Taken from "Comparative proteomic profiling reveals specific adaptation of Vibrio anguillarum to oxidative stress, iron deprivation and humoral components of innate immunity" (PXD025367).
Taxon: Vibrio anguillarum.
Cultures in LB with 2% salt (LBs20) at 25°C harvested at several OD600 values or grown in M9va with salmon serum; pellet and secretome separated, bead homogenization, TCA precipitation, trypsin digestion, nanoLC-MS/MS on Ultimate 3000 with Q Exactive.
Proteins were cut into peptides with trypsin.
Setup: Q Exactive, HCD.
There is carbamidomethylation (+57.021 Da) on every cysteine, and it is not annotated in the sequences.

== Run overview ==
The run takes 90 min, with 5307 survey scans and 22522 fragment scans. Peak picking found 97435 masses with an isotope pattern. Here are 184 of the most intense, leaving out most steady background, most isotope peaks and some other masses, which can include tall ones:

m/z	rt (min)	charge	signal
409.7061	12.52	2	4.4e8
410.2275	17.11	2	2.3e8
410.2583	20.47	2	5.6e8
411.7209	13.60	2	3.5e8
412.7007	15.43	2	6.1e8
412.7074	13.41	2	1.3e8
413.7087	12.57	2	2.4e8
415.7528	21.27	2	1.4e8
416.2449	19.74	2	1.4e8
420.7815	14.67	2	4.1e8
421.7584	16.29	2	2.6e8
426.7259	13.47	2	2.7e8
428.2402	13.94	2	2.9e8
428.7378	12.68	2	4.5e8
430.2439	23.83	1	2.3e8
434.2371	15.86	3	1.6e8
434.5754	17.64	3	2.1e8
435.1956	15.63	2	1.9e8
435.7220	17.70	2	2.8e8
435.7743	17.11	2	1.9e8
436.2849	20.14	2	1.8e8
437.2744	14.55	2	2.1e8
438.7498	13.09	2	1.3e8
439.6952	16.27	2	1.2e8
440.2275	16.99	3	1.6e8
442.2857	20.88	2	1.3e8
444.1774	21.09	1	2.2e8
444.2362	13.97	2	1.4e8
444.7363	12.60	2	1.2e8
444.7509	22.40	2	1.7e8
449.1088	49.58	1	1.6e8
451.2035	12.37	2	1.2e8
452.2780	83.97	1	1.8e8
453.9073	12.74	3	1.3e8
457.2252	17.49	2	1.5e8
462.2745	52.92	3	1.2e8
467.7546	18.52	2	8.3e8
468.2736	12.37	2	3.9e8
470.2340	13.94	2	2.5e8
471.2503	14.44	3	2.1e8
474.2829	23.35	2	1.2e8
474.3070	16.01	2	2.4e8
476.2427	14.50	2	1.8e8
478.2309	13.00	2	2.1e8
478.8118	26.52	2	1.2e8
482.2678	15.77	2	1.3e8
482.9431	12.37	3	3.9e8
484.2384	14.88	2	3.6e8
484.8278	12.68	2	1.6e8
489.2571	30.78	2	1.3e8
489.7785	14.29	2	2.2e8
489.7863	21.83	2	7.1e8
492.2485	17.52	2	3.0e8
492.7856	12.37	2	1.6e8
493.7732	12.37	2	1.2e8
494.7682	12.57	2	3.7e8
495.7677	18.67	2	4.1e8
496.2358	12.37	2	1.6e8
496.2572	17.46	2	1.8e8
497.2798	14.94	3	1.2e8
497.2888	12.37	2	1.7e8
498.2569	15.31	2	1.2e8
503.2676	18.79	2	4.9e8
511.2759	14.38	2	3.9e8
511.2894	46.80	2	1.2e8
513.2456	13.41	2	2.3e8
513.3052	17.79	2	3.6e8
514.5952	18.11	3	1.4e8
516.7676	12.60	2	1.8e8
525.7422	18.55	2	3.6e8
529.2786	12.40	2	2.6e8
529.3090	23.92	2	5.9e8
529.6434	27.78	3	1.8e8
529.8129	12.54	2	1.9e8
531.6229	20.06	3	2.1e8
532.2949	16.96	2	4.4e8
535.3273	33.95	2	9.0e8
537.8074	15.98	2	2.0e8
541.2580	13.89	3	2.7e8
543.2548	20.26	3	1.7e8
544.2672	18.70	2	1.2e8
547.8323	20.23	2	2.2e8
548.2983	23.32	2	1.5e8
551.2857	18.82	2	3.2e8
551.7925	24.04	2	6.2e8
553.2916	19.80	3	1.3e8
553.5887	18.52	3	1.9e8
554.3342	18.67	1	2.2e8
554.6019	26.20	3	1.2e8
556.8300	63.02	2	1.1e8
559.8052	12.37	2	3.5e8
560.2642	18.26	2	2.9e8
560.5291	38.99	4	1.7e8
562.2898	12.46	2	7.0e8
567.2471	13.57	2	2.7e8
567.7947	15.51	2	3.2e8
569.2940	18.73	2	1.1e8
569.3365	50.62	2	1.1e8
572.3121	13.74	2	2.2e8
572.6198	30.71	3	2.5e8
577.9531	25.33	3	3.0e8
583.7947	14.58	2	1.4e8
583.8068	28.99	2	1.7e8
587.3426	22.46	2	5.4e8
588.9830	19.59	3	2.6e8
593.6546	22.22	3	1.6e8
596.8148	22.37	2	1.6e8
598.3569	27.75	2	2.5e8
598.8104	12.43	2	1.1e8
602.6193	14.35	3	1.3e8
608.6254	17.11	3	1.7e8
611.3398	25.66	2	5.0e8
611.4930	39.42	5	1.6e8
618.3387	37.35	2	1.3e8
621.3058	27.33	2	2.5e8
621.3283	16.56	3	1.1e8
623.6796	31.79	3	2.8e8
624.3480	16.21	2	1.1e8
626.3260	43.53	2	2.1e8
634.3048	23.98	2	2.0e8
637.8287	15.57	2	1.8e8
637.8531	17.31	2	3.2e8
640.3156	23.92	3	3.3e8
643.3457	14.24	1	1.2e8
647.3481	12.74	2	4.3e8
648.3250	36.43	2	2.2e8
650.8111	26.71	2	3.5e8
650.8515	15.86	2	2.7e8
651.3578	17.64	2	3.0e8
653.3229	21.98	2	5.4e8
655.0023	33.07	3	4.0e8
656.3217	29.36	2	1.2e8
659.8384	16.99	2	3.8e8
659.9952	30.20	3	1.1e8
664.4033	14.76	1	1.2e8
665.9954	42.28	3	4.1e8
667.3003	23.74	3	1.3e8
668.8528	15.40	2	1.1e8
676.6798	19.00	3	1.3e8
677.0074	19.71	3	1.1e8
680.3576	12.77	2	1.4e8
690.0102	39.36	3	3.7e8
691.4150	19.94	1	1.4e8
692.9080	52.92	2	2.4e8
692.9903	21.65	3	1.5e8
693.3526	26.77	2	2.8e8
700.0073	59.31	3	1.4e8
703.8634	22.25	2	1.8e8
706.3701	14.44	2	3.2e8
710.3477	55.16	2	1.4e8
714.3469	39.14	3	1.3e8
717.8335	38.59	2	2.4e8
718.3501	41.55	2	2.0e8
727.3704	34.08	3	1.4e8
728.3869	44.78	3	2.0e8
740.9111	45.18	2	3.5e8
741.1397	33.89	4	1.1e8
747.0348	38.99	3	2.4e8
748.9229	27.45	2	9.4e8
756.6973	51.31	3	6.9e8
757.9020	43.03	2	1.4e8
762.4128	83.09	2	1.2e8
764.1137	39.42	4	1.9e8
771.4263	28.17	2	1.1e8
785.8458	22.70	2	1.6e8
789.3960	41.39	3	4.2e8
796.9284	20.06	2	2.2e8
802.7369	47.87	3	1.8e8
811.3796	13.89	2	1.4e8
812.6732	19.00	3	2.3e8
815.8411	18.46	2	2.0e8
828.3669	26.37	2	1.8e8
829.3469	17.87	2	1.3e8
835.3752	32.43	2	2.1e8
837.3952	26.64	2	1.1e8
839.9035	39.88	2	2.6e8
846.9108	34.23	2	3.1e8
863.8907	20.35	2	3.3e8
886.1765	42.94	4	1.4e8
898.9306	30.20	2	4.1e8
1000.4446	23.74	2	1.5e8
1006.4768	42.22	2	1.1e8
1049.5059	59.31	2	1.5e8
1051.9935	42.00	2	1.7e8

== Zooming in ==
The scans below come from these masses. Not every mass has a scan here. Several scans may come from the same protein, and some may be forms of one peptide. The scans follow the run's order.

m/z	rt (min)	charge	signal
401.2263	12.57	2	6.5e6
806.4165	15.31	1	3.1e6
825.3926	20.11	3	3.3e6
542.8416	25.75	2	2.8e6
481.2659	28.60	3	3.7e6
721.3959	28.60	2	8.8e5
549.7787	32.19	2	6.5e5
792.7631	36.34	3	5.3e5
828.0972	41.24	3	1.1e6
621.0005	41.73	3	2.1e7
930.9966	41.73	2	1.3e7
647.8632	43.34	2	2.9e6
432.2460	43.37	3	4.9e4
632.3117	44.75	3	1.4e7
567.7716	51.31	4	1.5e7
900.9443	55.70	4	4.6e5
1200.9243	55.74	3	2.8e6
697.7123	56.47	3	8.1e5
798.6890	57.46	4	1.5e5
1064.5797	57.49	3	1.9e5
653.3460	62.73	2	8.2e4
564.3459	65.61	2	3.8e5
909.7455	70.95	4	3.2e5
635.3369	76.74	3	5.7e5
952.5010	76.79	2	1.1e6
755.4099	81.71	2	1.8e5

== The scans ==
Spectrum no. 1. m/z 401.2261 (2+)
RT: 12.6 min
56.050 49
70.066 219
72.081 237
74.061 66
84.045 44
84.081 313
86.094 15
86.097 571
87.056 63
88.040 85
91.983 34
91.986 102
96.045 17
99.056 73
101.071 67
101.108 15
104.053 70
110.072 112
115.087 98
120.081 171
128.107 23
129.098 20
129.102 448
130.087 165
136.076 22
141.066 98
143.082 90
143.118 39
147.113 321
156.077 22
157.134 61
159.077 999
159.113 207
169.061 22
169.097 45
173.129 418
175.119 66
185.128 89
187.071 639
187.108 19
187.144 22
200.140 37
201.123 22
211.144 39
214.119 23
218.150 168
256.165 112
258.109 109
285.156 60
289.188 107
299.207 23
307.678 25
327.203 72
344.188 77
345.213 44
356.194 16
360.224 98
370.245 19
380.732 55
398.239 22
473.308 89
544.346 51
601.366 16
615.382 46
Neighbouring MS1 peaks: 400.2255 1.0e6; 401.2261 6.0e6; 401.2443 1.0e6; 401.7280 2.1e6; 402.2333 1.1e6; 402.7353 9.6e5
Assigned peaks:
ion	m/z
imm(K-17)	84.081
imm(L/I)	86.097
a1	88.040
imm(K)	101.108
internal-AA-28	115.087
y1-18	129.102
y1-17	130.087
internal-AA	143.082
y1	147.113
internal-AL-28	157.134
a2	159.077
b2-18	169.061
internal-AL	185.128
b2	187.071
y2-18	200.140
y2-17	201.123
internal-AAA	214.119
y2	218.150
internal-AAL	256.165
b3	258.109
y3	289.188
internal-AAAL	327.203
y4	360.224
y5	473.308
y6	544.346
y7	615.382
Best match: DAAALAAAK 0.99
From: Small ribosomal subunit protein uS2 (rpsB, A0A191W5Q1)

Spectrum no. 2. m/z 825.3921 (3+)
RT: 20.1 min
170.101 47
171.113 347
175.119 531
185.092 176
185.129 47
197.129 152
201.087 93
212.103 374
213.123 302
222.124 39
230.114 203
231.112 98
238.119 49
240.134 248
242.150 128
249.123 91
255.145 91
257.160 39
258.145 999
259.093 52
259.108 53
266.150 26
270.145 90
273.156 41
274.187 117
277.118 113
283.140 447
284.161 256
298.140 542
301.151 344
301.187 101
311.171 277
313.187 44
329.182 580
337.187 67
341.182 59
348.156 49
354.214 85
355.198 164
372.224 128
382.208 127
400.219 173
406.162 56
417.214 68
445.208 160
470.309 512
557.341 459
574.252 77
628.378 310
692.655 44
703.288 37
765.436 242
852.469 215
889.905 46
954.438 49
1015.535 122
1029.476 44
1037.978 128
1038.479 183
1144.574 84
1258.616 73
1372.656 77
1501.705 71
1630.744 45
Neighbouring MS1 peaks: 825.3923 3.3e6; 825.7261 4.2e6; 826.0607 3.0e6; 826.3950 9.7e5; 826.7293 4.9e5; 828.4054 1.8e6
Assigned peaks:
ion	m/z
internal-AV	171.113
y1	175.119
internal-SP	185.092
internal-PV	197.129
internal-AE	201.087
b3-18	240.134
internal-AVA	242.150
internal-EF-28	249.123
y2-17	257.160
b3	258.145
internal-EE	259.093
internal-EF-18	259.108
internal-SPV-18	266.150
y2	274.187
internal-EF	277.118
internal-SPV	284.161
internal-PAE	298.140
a4	301.187
b4-18	311.171
internal-AVAA	313.187
b4	329.182
internal-AEF	348.156
internal-ASPV	355.198
a5	372.224
b5-18	382.208
b5	400.219
internal-EFE	406.162
internal-PAEF	445.208
y4	470.309
y5	557.341
internal-PAEFE	574.252
y6	628.378
y7	765.436
y8	852.469
y9	1015.535
y18(2+)	1037.978
y18(2+) M+1	1038.479
y10	1144.574
y11	1258.616
y12	1372.656
y13	1501.705
y14	1630.744
Best match: SAVAAPAEFEENNEYSHASPVVR 0.99
From: Acetyltransferase component of pyruvate dehydrogenase complex (ERJ77_11750, A0A241PN44)

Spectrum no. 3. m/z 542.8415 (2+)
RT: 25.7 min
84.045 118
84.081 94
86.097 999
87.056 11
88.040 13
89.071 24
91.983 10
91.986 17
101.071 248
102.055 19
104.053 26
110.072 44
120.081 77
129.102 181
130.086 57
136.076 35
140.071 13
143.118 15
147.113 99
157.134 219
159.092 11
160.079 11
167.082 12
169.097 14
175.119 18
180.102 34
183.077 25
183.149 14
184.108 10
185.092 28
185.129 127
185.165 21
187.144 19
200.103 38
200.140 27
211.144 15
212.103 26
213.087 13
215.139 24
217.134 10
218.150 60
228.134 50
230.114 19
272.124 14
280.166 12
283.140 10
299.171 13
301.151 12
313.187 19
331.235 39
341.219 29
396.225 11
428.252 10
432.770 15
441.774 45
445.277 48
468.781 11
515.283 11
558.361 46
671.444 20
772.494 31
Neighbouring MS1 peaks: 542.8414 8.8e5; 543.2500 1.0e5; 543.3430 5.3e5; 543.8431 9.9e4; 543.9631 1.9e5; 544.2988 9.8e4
Assigned peaks:
ion	m/z
imm(Q-17)	84.045
imm(K-17)	84.081
imm(L/I)	86.097
imm(N)	87.056
imm(Q)	101.071
y1-18	129.102
y1-17	130.086
y1	147.113
a2	157.134
b2	185.129
internal-TL-28	187.144
internal-AQ	200.103
y2-18	200.140
internal-QT-18	212.103
internal-TL	215.139
y2	218.150
internal-LN	228.134
internal-QT	230.114
internal-AQT-18	283.140
internal-NLA	299.171
internal-AQT	301.151
b3	313.187
y3	331.235
internal-LLN	341.219
b4-18	396.225
y4-17	428.252
y8-18(2+)	441.774
y4	445.277
y5	558.361
y6	671.444
y7	772.494
Best match: IAQTLLNLAK 0.99
From: cAMP-activated global transcriptional regulator CRP (crp, A0A191W6M0)

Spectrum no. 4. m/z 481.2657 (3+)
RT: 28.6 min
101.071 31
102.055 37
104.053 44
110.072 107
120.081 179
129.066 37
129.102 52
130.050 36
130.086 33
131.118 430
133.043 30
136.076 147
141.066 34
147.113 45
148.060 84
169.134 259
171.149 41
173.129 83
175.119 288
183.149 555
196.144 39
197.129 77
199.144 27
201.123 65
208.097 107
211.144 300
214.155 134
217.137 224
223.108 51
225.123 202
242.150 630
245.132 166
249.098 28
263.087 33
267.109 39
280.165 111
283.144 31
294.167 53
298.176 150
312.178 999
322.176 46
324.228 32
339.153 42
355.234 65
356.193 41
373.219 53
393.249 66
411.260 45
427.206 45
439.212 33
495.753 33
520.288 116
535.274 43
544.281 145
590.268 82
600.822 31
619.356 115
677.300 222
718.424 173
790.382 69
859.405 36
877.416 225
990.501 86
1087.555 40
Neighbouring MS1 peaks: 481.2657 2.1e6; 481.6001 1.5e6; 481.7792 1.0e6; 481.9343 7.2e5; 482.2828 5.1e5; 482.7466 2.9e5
Assigned peaks:
ion	m/z
imm(Q)	101.071
imm(H)	110.072
imm(Y)	136.076
internal-LS-28	173.129
y1	175.119
internal-LP-28	183.149
internal-LS	201.123
internal-LP	211.144
a2	214.155
b2-17	225.123
b2	242.150
internal-PLS-18	280.165
y2-18	294.167
internal-PLS	298.176
y2	312.178
internal-LPL	324.228
y5(2+)	339.153
b3	355.234
internal-LPLS	411.260
y3	427.206
y7(2+)	439.212
y8(2+)	495.753
y9-18(2+)	535.274
y9(2+)	544.281
y4	590.268
y10(2+)	600.822
y5	677.300
y6	790.382
y7-18	859.405
y7	877.416
y8	990.501
y9	1087.555
Best match: LQLPLSLSYDHR 0.99
From: Acetyltransferase component of pyruvate dehydrogenase complex (ERJ77_11750, A0A241PN44)

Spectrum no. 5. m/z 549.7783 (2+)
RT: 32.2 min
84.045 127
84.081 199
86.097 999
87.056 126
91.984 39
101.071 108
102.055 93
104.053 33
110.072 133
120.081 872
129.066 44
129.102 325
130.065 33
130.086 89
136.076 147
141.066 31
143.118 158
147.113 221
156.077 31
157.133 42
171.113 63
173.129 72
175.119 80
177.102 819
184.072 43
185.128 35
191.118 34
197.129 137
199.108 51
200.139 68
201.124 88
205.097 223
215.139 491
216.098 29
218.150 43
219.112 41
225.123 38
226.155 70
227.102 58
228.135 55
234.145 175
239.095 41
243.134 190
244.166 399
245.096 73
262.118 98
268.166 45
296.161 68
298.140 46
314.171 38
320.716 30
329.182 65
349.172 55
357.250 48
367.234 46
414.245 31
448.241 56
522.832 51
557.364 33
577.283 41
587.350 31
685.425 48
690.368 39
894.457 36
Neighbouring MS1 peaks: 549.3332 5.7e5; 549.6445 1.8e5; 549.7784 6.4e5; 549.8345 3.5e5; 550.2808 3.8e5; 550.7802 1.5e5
Assigned peaks:
ion	m/z
imm(E-18)	84.045
imm(K-17)	84.081
imm(L/I)	86.097
imm(E)	102.055
imm(F)	120.081
y1-18	129.102
y1-17	130.086
y1	147.113
a2	177.102
b2	205.097
y2	234.145
b3	262.118
y3	349.172
y4	448.241
y5	577.283
y6	690.368
y8	894.457
Best match: GFGFLEVDSK 0.99
From: Exoribonuclease 2 (rnb, A0A289GH07)
Likely also present: ELAVQSLLPK (2+, m/z 549.33): b2 243.134, y2 244.166, b3 314.171, y3 357.250, y5 557.364, y6 685.425

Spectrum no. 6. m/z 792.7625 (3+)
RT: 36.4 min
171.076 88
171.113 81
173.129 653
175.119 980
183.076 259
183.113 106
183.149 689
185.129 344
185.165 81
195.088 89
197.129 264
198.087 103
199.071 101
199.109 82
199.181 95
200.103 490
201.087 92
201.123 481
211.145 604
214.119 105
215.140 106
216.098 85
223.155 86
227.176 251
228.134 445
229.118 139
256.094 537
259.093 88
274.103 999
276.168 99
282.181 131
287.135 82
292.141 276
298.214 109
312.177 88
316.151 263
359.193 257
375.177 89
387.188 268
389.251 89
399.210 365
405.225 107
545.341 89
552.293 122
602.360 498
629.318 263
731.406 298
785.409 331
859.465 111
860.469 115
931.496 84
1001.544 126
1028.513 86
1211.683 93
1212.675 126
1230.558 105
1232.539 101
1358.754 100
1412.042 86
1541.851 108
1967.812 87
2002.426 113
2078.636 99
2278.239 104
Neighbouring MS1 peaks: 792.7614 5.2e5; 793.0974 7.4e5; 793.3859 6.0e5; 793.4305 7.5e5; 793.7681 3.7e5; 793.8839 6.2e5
Assigned peaks:
ion	m/z
y1	175.119
internal-GGV	214.119
b3-18	256.094
b3	274.103
y2	276.168
internal-PLA	282.181
internal-PGH	292.141
internal-SDL	316.151
a4	359.193
b4	387.188
y3	389.251
internal-PGHI	405.225
y5	545.341
internal-PGHIF	552.293
y6	602.360
y7	731.406
y8	859.465
y8 M+1	860.469
y10	1001.544
y12	1211.683
y13	1358.754
Best match: ASDLVQPGHIFPLAAQEGGVLTR 0.99
From: 3,4-dihydroxy-2-butanone 4-phosphate synthase (ribB, A0ABR9Z397)

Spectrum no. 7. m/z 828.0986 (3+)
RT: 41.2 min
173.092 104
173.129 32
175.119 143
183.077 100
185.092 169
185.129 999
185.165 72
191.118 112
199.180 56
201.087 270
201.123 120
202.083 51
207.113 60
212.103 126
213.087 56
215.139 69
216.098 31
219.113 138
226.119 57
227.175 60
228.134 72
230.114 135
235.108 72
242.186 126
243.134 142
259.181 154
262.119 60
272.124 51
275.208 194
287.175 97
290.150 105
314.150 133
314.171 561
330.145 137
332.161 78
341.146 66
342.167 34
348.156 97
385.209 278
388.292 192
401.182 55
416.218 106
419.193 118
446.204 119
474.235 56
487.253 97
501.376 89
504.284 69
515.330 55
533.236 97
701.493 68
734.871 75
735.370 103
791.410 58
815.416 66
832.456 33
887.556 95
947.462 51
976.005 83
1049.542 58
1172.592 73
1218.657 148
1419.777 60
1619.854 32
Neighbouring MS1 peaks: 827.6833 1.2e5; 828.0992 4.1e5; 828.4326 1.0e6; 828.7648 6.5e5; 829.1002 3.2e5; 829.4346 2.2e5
Assigned peaks:
ion	m/z
b2	185.129
y2	275.208
internal-FPS-18	314.150
b3	314.171
internal-EAF-18	330.145
internal-FPS	332.161
internal-EAF	348.156
b4	385.209
y3	388.292
internal-PSFN	446.204
y4	501.376
internal-PSFNS	533.236
y6	701.493
y8	887.556
y18(2+)	976.005
y19(2+)	1049.542
y11	1218.657
y15	1619.854
Best match: ALEAFPSFNSSLSEDGESLILKK 0.99
From: Acetyltransferase component of pyruvate dehydrogenase complex (ERJ77_11750, A0A241PN44)
Likely also present: VGALEHAHPWQLEIVAGVIDPNETSEQVIR (4+, m/z 827.68): y1 175.119, b3 228.134, y4 515.330, b8 815.416, y7 832.456, y10 1172.592

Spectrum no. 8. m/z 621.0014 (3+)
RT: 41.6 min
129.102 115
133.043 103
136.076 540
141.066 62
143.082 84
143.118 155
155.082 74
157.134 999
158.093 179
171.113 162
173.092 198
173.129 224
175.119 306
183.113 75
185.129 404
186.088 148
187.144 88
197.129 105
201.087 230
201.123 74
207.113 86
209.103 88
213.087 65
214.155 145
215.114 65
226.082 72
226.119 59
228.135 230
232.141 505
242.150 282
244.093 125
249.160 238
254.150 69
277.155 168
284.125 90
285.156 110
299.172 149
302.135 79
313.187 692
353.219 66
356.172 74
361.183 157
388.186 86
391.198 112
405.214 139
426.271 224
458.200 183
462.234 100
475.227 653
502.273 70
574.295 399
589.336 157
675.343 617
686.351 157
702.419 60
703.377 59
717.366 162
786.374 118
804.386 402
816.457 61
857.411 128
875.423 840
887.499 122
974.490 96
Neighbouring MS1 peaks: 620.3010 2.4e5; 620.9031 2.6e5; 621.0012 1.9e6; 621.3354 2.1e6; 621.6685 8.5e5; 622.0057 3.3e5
Assigned peaks:
ion	m/z
imm(Y)	136.076
internal-AV-28	143.118
a2	157.134
y1-17	158.093
internal-AV	171.113
internal-AE-28	173.092
internal-TV-28	173.129
y1	175.119
internal-TV-18	183.113
b2	185.129
internal-NA	186.088
internal-AE	201.087
internal-TV	201.123
internal-IQ-28	214.155
y2-17	215.114
internal-NE-18	226.082
internal-LN	228.135
y2	232.141
internal-IQ	242.150
internal-NE	244.093
internal-LY-28	249.160
internal-LY	277.155
internal-AET-18	284.125
internal-NAV	285.156
internal-LNA	299.172
internal-AET	302.135
b3	313.187
y3	361.183
internal-YLN	391.198
internal-QLY	405.214
b4	426.271
y4-17	458.200
internal-YLNA	462.234
y4	475.227
y5	574.295
b5	589.336
y6	675.343
b6	702.419
y7-18	786.374
y7	804.386
b7	816.457
y8-18	857.411
y8	875.423
b8	887.499
y9	974.490
Best match: AIQLYLNAVAETVNEGR 0.99
From: Small ribosomal subunit protein uS2 (rpsB, A0A191W5Q1)

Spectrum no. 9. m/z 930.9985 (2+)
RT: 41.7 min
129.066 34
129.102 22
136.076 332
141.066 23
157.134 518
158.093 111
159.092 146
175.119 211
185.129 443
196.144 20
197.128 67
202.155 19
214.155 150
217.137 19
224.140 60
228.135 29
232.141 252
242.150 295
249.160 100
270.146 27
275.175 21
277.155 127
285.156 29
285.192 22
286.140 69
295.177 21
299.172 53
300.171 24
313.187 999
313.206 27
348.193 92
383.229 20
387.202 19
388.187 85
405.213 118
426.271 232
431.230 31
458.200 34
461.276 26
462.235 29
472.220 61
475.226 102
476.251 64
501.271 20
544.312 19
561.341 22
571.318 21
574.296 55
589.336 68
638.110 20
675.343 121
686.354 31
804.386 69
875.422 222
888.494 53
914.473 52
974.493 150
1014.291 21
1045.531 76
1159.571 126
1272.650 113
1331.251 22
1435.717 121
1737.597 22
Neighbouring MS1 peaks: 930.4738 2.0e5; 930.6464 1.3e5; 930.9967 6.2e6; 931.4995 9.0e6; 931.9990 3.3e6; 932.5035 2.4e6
Same neutral mass as scan 8, at another charge and at about the same time. Recurring here: that scan's y1, y2, y4, y5, y6, y7, y8 and y9.
Assigned peaks:
ion	m/z
imm(Y)	136.076
a2	157.134
y1-17	158.093
y1	175.119
b2	185.129
internal-IQ-28	214.155
internal-LN	228.135
y2	232.141
internal-IQ	242.150
internal-LY-28	249.160
internal-LY	277.155
internal-NAV	285.156
a3	285.192
b3-18	295.177
internal-LNA	299.172
b3	313.187
internal-QLY	405.213
b4	426.271
y4-17	458.200
internal-YLNA	462.235
y4	475.226
a5	561.341
y5	574.296
b5	589.336
y6	675.343
y7	804.386
y8	875.422
y9	974.493
y10	1045.531
y11	1159.571
y12	1272.650
y13	1435.717
Best match: AIQLYLNAVAETVNEGR 0.99
From: Small ribosomal subunit protein uS2 (rpsB, A0A191W5Q1)

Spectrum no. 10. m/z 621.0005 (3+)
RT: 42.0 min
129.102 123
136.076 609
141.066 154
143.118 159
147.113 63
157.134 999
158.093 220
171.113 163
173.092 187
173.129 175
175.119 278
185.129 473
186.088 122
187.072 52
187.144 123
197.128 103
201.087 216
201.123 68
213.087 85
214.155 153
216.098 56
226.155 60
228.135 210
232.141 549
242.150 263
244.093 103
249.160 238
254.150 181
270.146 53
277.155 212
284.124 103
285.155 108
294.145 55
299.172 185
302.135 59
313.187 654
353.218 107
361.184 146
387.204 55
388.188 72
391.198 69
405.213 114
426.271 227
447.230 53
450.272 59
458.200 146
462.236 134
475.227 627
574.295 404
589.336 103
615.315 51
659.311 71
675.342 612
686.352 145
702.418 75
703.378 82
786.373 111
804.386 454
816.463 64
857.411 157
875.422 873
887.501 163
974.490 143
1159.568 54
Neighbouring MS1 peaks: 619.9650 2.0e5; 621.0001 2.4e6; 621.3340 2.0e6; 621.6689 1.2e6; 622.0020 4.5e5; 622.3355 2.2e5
The same precursor as scan 8 and at about the same time. Recurring here: scan 8's y2, y3, y4, y5, y6, y7, y8 and y9.
Assigned peaks:
ion	m/z
imm(Y)	136.076
internal-AV-28	143.118
a2	157.134
y1-17	158.093
internal-AV	171.113
internal-AE-28	173.092
internal-TV-28	173.129
y1	175.119
b2	185.129
internal-NA	186.088
internal-EG	187.072
internal-AE	201.087
internal-TV	201.123
internal-IQ-28	214.155
internal-NE-28	216.098
internal-LN	228.135
y2	232.141
internal-IQ	242.150
internal-NE	244.093
internal-LY-28	249.160
internal-LY	277.155
internal-AET-18	284.124
internal-NAV	285.155
internal-LNA	299.172
internal-AET	302.135
b3	313.187
y3	361.184
internal-YLN	391.198
internal-QLY	405.213
b4	426.271
y4-17	458.200
internal-YLNA	462.236
y4	475.227
y5	574.295
b5	589.336
y6	675.342
b6	702.418
y7-18	786.373
y7	804.386
b7	816.463
y8-18	857.411
y8	875.422
b8	887.501
y9	974.490
y11	1159.568
Best match: AIQLYLNAVAETVNEGR 0.99
From: Small ribosomal subunit protein uS2 (rpsB, A0A191W5Q1)

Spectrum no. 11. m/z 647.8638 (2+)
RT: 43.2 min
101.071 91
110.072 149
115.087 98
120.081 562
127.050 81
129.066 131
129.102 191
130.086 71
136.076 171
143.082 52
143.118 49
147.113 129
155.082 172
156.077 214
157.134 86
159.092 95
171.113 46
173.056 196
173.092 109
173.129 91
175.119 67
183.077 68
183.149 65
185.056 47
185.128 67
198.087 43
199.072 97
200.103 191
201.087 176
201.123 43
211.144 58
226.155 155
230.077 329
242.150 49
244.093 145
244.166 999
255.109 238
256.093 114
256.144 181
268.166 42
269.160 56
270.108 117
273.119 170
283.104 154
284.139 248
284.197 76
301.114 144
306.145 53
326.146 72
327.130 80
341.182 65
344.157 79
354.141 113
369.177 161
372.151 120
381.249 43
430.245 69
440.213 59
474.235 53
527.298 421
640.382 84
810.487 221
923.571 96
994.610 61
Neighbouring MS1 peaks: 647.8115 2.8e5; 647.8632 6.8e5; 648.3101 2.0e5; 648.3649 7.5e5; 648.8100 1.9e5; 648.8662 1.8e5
Assigned peaks:
ion	m/z
y1-18	129.102
y1-17	130.086
y1	147.113
imm(W)	159.092
b2	173.056
internal-GAA	200.103
y2-18	226.155
b3	230.077
internal-ALG	242.150
internal-DGA	244.093
y2	244.166
a4	273.119
b4-18	283.104
internal-LGL	284.197
b4	301.114
a5	344.157
b5-18	354.141
b5	372.151
internal-GLLP	381.249
y3	430.245
y4	527.298
y5	640.382
y7	810.487
y8	923.571
y9	994.610
Best match: GDGAALGLLPWPK 0.99
From: Acetyltransferase component of pyruvate dehydrogenase complex (ERJ77_11750, A0A241PN44)

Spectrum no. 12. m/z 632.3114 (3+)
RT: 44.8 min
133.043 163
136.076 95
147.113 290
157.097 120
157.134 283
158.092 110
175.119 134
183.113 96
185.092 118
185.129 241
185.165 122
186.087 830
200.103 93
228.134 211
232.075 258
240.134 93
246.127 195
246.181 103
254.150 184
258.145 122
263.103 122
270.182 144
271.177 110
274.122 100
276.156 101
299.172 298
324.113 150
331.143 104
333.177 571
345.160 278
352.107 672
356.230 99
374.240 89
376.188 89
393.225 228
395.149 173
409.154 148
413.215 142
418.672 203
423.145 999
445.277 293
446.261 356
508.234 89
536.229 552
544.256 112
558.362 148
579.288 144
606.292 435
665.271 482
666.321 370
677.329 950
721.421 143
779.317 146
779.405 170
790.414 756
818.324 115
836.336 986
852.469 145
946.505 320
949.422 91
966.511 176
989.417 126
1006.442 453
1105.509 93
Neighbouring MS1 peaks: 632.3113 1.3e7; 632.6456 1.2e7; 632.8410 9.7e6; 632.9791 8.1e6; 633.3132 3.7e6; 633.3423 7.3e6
Assigned peaks: no assignments
Best match: unknown

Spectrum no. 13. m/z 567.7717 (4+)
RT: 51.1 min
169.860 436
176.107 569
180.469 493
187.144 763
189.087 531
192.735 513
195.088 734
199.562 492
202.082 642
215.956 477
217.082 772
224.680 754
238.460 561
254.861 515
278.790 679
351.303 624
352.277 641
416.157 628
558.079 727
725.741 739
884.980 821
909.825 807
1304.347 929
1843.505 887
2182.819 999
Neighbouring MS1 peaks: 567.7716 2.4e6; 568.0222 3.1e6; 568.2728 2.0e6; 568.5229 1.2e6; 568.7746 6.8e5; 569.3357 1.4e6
Assigned peaks: no assignments
Best match: unidentified

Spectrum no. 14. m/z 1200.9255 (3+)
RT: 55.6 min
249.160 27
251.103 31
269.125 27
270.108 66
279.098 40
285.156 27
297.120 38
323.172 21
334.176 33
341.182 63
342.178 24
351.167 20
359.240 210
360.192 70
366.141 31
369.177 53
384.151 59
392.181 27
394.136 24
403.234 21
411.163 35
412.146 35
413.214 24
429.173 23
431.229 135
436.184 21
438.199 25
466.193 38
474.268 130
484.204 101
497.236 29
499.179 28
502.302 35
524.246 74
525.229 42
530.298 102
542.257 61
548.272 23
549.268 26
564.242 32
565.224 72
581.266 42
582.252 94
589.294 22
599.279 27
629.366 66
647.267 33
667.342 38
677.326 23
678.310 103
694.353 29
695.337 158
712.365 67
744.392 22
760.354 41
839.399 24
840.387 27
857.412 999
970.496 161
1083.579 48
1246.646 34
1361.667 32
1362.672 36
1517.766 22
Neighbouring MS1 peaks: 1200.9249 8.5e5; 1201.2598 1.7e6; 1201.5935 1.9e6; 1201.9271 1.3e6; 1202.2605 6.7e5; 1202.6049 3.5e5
Assigned peaks:
ion	m/z
internal-DY-28	251.103
internal-PGN	269.125
internal-PDG	270.108
internal-DY	279.098
internal-NLG	285.156
b3-18	297.120
internal-VYA	334.176
internal-NNL	342.178
y3	359.240
internal-PVY	360.192
internal-PDGV	369.177
internal-NPDG	384.151
internal-DYI	392.181
b4-18	411.163
b4-17	412.146
internal-ANNL	413.214
b4	429.173
internal-PVYA	431.229
y4	474.268
internal-PDGVD	484.204
internal-PGNDD	499.179
b5-18	524.246
b5-17	525.229
internal-PVYAV	530.298
b5	542.257
b6-18	581.266
b6-17	582.252
y5	589.294
b6	599.279
internal-PVYAVV	629.366
internal-PDGVDY	647.267
b7-18	694.353
b7-17	695.337
b7	712.365
y7	760.354
y8-18	839.399
y8-17	840.387
y8	857.412
y9	970.496
y10	1083.579
y11	1246.646
y12	1361.667
y12 M+1	1362.672
y14	1517.766
Best match: EANNLGIPVYAVVDTNSNPDGVDYIIPGNDDAIR 0.90
From: Small ribosomal subunit protein uS2 (rpsB, A0A191W5Q1)

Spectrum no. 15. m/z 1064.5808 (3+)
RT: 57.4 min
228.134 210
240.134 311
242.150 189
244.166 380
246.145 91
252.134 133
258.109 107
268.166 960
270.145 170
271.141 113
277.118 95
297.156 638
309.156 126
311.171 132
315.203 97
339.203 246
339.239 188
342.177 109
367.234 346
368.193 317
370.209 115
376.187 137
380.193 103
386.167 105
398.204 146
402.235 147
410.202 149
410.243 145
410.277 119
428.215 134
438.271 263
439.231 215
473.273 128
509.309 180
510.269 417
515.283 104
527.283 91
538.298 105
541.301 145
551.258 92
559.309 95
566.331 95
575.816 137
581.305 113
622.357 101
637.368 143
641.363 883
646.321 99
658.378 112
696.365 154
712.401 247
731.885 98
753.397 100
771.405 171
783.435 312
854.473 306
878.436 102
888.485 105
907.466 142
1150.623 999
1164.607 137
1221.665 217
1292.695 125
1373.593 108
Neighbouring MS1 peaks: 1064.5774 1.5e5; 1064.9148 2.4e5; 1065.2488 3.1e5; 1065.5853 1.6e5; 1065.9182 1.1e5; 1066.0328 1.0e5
Assigned peaks:
ion	m/z
y5-18(2+)	228.134
internal-AAP	240.134
internal-AVA	242.150
y2	244.166
internal-APV	268.166
b3-18	270.145
internal-AQA	271.141
internal-PAQ	297.156
internal-AAPA	311.171
y3	315.203
internal-AAPV	339.203
internal-AQAA	342.177
internal-PVAV	367.234
internal-APAQ	368.193
internal-VFE	376.187
internal-PAASA	398.204
y4	402.235
internal-PVAVA	438.271
internal-PAQAA	439.231
y5	473.273
internal-PVAVAA	509.309
internal-PAQAAA	510.269
y12(2+)	527.283
y13(2+)	575.816
y7	641.363
b7	658.378
y8	712.401
b8-18	771.405
y9	783.435
y10	854.473
b9	888.485
y13	1150.623
b11	1164.607
y14	1221.665
y15	1292.695
Best match: VSTGSLIMVFEVAGAAPVAVAAPAQAAAPAASAPK 0.90
From: Acetyltransferase component of pyruvate dehydrogenase complex (ERJ77_11750, A0A241PN44)

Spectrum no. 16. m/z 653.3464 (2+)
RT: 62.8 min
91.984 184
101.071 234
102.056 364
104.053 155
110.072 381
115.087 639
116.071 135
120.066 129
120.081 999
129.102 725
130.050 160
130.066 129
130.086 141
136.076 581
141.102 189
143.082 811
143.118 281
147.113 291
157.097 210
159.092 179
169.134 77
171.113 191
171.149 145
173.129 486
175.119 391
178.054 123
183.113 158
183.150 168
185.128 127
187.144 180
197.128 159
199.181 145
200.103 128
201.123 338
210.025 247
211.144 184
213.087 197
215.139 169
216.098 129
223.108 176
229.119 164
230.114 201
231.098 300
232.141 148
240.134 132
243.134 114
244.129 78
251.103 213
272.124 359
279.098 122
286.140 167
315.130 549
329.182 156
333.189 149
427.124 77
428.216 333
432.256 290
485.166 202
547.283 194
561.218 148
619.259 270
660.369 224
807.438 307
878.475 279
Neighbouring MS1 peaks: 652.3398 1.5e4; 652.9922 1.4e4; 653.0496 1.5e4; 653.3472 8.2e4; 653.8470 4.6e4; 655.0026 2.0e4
Assigned peaks:
ion	m/z
a1	115.087
imm(F)	120.081
b1	143.082
y1	175.119
b2	200.103
y2	232.141
internal-GDL	286.140
b3	315.130
y3	333.189
b4	428.216
y4	432.256
y5	547.283
y6	660.369
y7	807.438
y8	878.475
Best match: (+43.01)-VGDLAFLDVTGR 0.85
From: cAMP-activated global transcriptional regulator CRP (crp, A0A191W6M0)

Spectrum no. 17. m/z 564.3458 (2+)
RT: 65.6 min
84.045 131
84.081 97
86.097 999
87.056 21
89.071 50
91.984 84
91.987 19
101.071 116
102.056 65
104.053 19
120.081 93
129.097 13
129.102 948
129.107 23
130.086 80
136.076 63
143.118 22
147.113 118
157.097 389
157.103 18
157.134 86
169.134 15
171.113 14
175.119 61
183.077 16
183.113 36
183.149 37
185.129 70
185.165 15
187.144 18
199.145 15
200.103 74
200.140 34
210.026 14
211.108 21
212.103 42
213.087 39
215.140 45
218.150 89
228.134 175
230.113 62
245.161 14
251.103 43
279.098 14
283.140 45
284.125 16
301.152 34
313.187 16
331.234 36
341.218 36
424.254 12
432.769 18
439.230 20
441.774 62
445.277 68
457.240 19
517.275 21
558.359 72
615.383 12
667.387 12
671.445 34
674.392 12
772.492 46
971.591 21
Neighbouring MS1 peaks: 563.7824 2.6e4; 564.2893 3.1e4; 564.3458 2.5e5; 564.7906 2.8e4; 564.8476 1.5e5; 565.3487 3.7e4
Compared with scan 3, this peptide measures about 43.01 Da heavier. The peaks in common include that scan's y1, y2, y3, y4, y5, y6 and y7. Shifted by that mass: scan 3's b2 to 228.134.
Assigned peaks:
ion	m/z
imm(Q-17)	84.045
imm(K-17)	84.081
imm(L/I)	86.097
imm(N)	87.056
imm(Q)	101.071
a1	129.102
y1-17	130.086
y1	147.113
b1	157.097
internal-LA-28	157.134
internal-LA	185.129
internal-TL-28	187.144
internal-AQ	200.103
a2	200.140
internal-QT-18	212.103
internal-TL	215.140
y2	218.150
b2	228.134
internal-QT	230.113
internal-AQT-18	283.140
internal-AQT	301.152
y3	331.234
internal-LLN	341.218
b4-18	439.230
y8-18(2+)	441.774
y4	445.277
b4	457.240
y5	558.359
y6	671.445
y7	772.492
y9	971.591
Best match: (+43.01)-IAQTLLNLAK 0.90
From: cAMP-activated global transcriptional regulator CRP (crp, A0A191W6M0)

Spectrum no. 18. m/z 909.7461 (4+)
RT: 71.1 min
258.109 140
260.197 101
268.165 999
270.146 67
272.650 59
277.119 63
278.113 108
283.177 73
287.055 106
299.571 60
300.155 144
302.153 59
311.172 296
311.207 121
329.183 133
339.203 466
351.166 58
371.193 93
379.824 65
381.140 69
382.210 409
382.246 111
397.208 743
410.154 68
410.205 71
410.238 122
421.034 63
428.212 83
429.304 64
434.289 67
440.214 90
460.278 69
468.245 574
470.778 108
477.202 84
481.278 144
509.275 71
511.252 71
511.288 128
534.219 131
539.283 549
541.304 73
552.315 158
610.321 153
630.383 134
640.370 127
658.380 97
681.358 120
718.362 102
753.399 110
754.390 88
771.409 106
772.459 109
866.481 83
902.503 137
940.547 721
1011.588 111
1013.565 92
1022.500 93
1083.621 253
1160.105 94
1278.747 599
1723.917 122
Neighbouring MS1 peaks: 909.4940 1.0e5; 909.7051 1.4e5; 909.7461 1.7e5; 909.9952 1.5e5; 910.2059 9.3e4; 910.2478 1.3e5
Assigned peaks:
ion	m/z
internal-AEG	258.109
y2	260.197
internal-PAV	268.165
b3-18	270.146
internal-AVE	300.155
internal-AAPA	311.172
internal-VAAP	339.203
internal-AVEA	371.193
internal-PAAAA	382.210
internal-PAVE	397.208
y4	460.278
internal-PAVEA	468.245
y10(2+)	470.778
internal-FEAE	477.202
internal-PAAAAV	481.278
internal-PAVEAA	539.283
y6	630.383
b7-18	640.370
b7	658.380
b8-18	771.409
y8	772.459
b9	902.503
y10	940.547
y11	1011.588
y14	1278.747
Best match: VSTGSLIMIFEAEGAAVAAPAVEAAPVAAPAAAAVAELK picked at isotope +1 0.60
From: Acetyltransferase component of pyruvate dehydrogenase complex (ERJ77_11750, A0A241PN44), if the peptide is right

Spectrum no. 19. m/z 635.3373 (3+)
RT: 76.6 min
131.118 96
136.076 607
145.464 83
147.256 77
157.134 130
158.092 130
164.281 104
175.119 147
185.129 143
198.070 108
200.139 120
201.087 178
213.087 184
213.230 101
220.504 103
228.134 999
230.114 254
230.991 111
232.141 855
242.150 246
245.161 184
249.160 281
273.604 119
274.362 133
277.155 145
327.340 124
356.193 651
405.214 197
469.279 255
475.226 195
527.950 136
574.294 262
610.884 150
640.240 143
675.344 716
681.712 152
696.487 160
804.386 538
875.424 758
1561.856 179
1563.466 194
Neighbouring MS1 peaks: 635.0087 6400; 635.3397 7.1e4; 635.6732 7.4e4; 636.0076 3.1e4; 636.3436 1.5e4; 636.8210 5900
Compared with scan 9, this peptide measures about 43.01 Da heavier. The peaks in common include scan 9's y1, y2, y4, y5, y6, y7 and y8. Moved by the same mass: scan 9's b2 to 228.134, b3 to 356.193, b4 to 469.279.
Assigned peaks:
ion	m/z
imm(Y)	136.076
y1-17	158.092
y1	175.119
a2	200.139
internal-AE	201.087
b2	228.134
y2	232.141
internal-IQ	242.150
internal-LY-28	249.160
internal-LY	277.155
b3	356.193
internal-QLY	405.214
b4	469.279
y4	475.226
y5	574.294
y6	675.344
y7	804.386
y8	875.424
Best match: (+43.01)-AIQLYLNAVAETVNEGR 0.85
From: Small ribosomal subunit protein uS2 (rpsB, A0A191W5Q1)

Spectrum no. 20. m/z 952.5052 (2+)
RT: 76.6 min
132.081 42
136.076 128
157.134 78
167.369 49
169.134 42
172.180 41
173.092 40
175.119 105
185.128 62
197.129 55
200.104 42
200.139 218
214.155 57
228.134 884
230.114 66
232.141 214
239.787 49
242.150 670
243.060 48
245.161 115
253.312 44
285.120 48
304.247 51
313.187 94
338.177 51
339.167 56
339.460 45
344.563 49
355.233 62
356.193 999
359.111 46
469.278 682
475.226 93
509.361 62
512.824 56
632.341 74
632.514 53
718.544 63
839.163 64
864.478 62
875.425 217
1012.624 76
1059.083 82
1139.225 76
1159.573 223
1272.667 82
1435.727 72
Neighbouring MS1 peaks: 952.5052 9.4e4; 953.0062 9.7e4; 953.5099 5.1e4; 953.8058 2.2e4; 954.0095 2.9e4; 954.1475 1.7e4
Same neutral mass as scan 19, in a different charge state and at about the same time. The peaks in common include scan 19's b2, b3, b4, y1, y2, y4 and y8.
Assigned peaks:
ion	m/z
imm(Y)	136.076
y1	175.119
a2	200.139
internal-IQ-28	214.155
b2	228.134
y2	232.141
internal-IQ	242.150
b3-17	339.167
internal-IQL	355.233
b3	356.193
b4	469.278
y4	475.226
b5	632.341
y8	875.425
y11	1159.573
y12	1272.667
y13	1435.727
Best match: (+43.01)-AIQLYLNAVAETVNEGR 0.85
From: Small ribosomal subunit protein uS2 (rpsB, A0A191W5Q1)

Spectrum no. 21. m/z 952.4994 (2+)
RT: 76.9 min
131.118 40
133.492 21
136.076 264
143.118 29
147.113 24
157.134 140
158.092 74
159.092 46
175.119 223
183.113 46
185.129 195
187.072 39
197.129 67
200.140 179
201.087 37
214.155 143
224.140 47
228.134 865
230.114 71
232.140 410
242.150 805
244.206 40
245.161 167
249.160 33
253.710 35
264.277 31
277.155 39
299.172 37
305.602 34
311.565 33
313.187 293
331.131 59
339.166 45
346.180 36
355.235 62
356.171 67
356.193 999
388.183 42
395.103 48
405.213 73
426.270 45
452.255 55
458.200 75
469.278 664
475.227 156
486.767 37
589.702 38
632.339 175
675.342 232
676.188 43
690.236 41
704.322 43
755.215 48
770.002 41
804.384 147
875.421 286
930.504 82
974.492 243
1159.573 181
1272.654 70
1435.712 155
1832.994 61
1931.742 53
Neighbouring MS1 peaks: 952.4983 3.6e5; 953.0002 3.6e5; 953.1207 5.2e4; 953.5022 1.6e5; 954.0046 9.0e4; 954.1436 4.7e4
The same neutral mass as scan 19, in a different charge state and at about the same time. The peaks in common include scan 19's b3, b4, y1, y2, y4, y6, y7 and y8.
Assigned peaks:
ion	m/z
imm(Y)	136.076
y1-17	158.092
y1	175.119
internal-EG	187.072
a2	200.140
internal-AE	201.087
internal-IQ-28	214.155
b2	228.134
y2	232.140
internal-IQ	242.150
internal-LY-28	249.160
internal-LY	277.155
internal-LNA	299.172
b3-17	339.166
internal-IQL	355.235
b3	356.193
internal-QLY	405.213
b4-17	452.255
y4-17	458.200
b4	469.278
y4	475.227
b5	632.339
y6	675.342
y7	804.384
y8	875.421
b8	930.504
y9	974.492
y11	1159.573
y12	1272.654
y13	1435.712
Best match: (+43.01)-AIQLYLNAVAETVNEGR 0.85
From: Small ribosomal subunit protein uS2 (rpsB, A0A191W5Q1)

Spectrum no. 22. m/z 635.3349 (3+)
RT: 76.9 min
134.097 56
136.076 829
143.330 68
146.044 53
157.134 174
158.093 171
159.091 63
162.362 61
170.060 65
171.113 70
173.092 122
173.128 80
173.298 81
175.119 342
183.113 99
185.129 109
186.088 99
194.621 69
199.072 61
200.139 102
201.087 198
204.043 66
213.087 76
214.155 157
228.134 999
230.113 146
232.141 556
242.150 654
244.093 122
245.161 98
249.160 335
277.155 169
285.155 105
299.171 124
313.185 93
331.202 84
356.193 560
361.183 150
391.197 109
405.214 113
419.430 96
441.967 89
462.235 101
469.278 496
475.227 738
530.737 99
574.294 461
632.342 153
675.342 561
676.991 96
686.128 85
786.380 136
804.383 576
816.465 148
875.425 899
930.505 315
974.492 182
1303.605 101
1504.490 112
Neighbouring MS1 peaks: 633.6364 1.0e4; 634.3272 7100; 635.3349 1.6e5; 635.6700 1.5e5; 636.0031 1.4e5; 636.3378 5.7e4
The same neutral mass as scan 21, at another charge and at about the same time. The peaks in common include that scan's b8, y1, y2, y4, y6, y7, y8 and y9.
Assigned peaks:
ion	m/z
imm(Y)	136.076
y1-17	158.093
internal-AV	171.113
internal-AE-28	173.092
y1	175.119
internal-NA	186.088
a2	200.139
internal-AE	201.087
internal-IQ-28	214.155
b2	228.134
y2	232.141
internal-IQ	242.150
internal-NE	244.093
internal-LY-28	249.160
internal-LY	277.155
internal-NAV	285.155
internal-LNA	299.171
b3	356.193
y3	361.183
internal-YLN	391.197
internal-QLY	405.214
internal-YLNA	462.235
b4	469.278
y4	475.227
y5	574.294
b5	632.342
y6	675.342
y7-18	786.380
y7	804.383
y8	875.425
b8	930.505
y9	974.492
Best match: (+43.01)-AIQLYLNAVAETVNEGR 0.90
From: Small ribosomal subunit protein uS2 (rpsB, A0A191W5Q1)

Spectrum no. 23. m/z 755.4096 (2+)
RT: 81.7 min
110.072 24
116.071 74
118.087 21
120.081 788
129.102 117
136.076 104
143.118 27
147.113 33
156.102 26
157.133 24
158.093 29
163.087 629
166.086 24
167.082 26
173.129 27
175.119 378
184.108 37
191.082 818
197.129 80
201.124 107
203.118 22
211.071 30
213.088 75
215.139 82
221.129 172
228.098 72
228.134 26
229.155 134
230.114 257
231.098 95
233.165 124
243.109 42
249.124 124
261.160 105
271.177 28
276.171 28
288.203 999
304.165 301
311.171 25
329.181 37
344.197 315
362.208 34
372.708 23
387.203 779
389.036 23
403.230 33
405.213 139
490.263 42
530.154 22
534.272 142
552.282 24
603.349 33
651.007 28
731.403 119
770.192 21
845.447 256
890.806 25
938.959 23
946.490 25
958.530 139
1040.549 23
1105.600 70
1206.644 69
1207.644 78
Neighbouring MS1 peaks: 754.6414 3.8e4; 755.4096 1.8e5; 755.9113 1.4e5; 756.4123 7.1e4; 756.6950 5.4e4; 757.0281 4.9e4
Assigned peaks:
ion	m/z
imm(F)	120.081
y1-17	158.093
a1	163.087
internal-LS-28	173.129
y1	175.119
b1	191.082
internal-IT-18	197.129
internal-LS	201.124
internal-IT	215.139
internal-TF-28	221.129
internal-LN	228.134
internal-FL-28	233.165
internal-NGA	243.109
internal-TF	249.124
internal-FL	261.160
y2-17	271.177
a2	276.171
y2	288.203
b2	304.165
y6-17(2+)	329.181
internal-ITF-18	344.197
internal-ITF	362.208
b3-18	387.203
y3	403.230
b3	405.213
y4	490.263
b4-18	534.272
b4	552.282
y5	603.349
y7	731.403
y8	845.447
y9	958.530
y10	1105.600
y11	1206.644
y11 M+1	1207.644
Best match: (+43.01)-FITFLNGALSDIR 0.90
From: Acetyltransferase component of pyruvate dehydrogenase complex (ERJ77_11750, A0A241PN44)

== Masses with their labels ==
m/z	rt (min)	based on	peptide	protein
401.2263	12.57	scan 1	DAAALAAAK	rpsB
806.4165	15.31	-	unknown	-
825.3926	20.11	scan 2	SAVAAPAEFEENNEYSHASPVVR	Acetyltransferase component of pyruvate dehydrogenase complex (A0A241PN44)
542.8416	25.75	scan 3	IAQTLLNLAK	crp
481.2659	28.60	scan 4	LQLPLSLSYDHR	Acetyltransferase component of pyruvate dehydrogenase complex (A0A241PN44)
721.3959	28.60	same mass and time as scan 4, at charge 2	LQLPLSLSYDHR	Acetyltransferase component of pyruvate dehydrogenase complex (A0A241PN44)
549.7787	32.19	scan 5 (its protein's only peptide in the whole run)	GFGFLEVDSK	rnb (rests on one peptide)
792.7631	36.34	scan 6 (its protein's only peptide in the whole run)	ASDLVQPGHIFPLAAQEGGVLTR	ribB (rests on one peptide)
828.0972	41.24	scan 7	ALEAFPSFNSSLSEDGESLILKK	Acetyltransferase component of pyruvate dehydrogenase complex (A0A241PN44)
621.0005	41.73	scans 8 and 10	AIQLYLNAVAETVNEGR	rpsB
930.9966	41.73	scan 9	AIQLYLNAVAETVNEGR	rpsB
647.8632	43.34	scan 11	GDGAALGLLPWPK	Acetyltransferase component of pyruvate dehydrogenase complex (A0A241PN44)
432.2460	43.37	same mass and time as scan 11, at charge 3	GDGAALGLLPWPK	Acetyltransferase component of pyruvate dehydrogenase complex (A0A241PN44)
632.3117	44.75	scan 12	unknown	-
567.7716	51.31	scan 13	unknown	-
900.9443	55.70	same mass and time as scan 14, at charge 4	EANNLGIPVYAVVDTNSNPDGVDYIIPGNDDAIR	rpsB
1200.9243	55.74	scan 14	EANNLGIPVYAVVDTNSNPDGVDYIIPGNDDAIR	rpsB
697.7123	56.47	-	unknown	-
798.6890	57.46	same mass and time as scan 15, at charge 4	VSTGSLIMVFEVAGAAPVAVAAPAQAAAPAASAPK	Acetyltransferase component of pyruvate dehydrogenase complex (A0A241PN44)
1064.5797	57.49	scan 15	VSTGSLIMVFEVAGAAPVAVAAPAQAAAPAASAPK	Acetyltransferase component of pyruvate dehydrogenase complex (A0A241PN44)
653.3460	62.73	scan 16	(+43.01)-VGDLAFLDVTGR	crp
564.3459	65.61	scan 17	(+43.01)-IAQTLLNLAK	crp
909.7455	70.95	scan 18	VSTGSLIMIFEAEGAAVAAPAVEAAPVAAPAAAAVAELK picked at isotope +1 (uncertain)	Acetyltransferase component of pyruvate dehydrogenase complex (A0A241PN44), if the peptide is right
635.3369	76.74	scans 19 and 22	(+43.01)-AIQLYLNAVAETVNEGR	rpsB
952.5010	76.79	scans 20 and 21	(+43.01)-AIQLYLNAVAETVNEGR	rpsB
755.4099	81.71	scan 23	(+43.01)-FITFLNGALSDIR	Acetyltransferase component of pyruvate dehydrogenase complex (A0A241PN44)

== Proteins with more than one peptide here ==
- Scans 1, 8, 9, 10, 14, 19, 20, 21 and 22: 3 peptides of Small ribosomal subunit protein uS2 (rpsB, A0A191W5Q1). These scans cover residues 175-225 and 228-236 of its 243 residues.
- Scans 2, 4, 7, 11, 15 and 23: 6 peptides of Acetyltransferase component of pyruvate dehydrogenase complex (ERJ77_11750, A0A241PN44). These scans cover residues 264-298, 304-326, 376-388, 467-489, 590-601 and 611-623 of its 627 residues. Scan 18 may belong here too.
- Scans 3, 16 and 17: 2 peptides of cAMP-activated global transcriptional regulator CRP (crp, A0A191W6M0). These scans cover residues 132-153 of its 210 residues.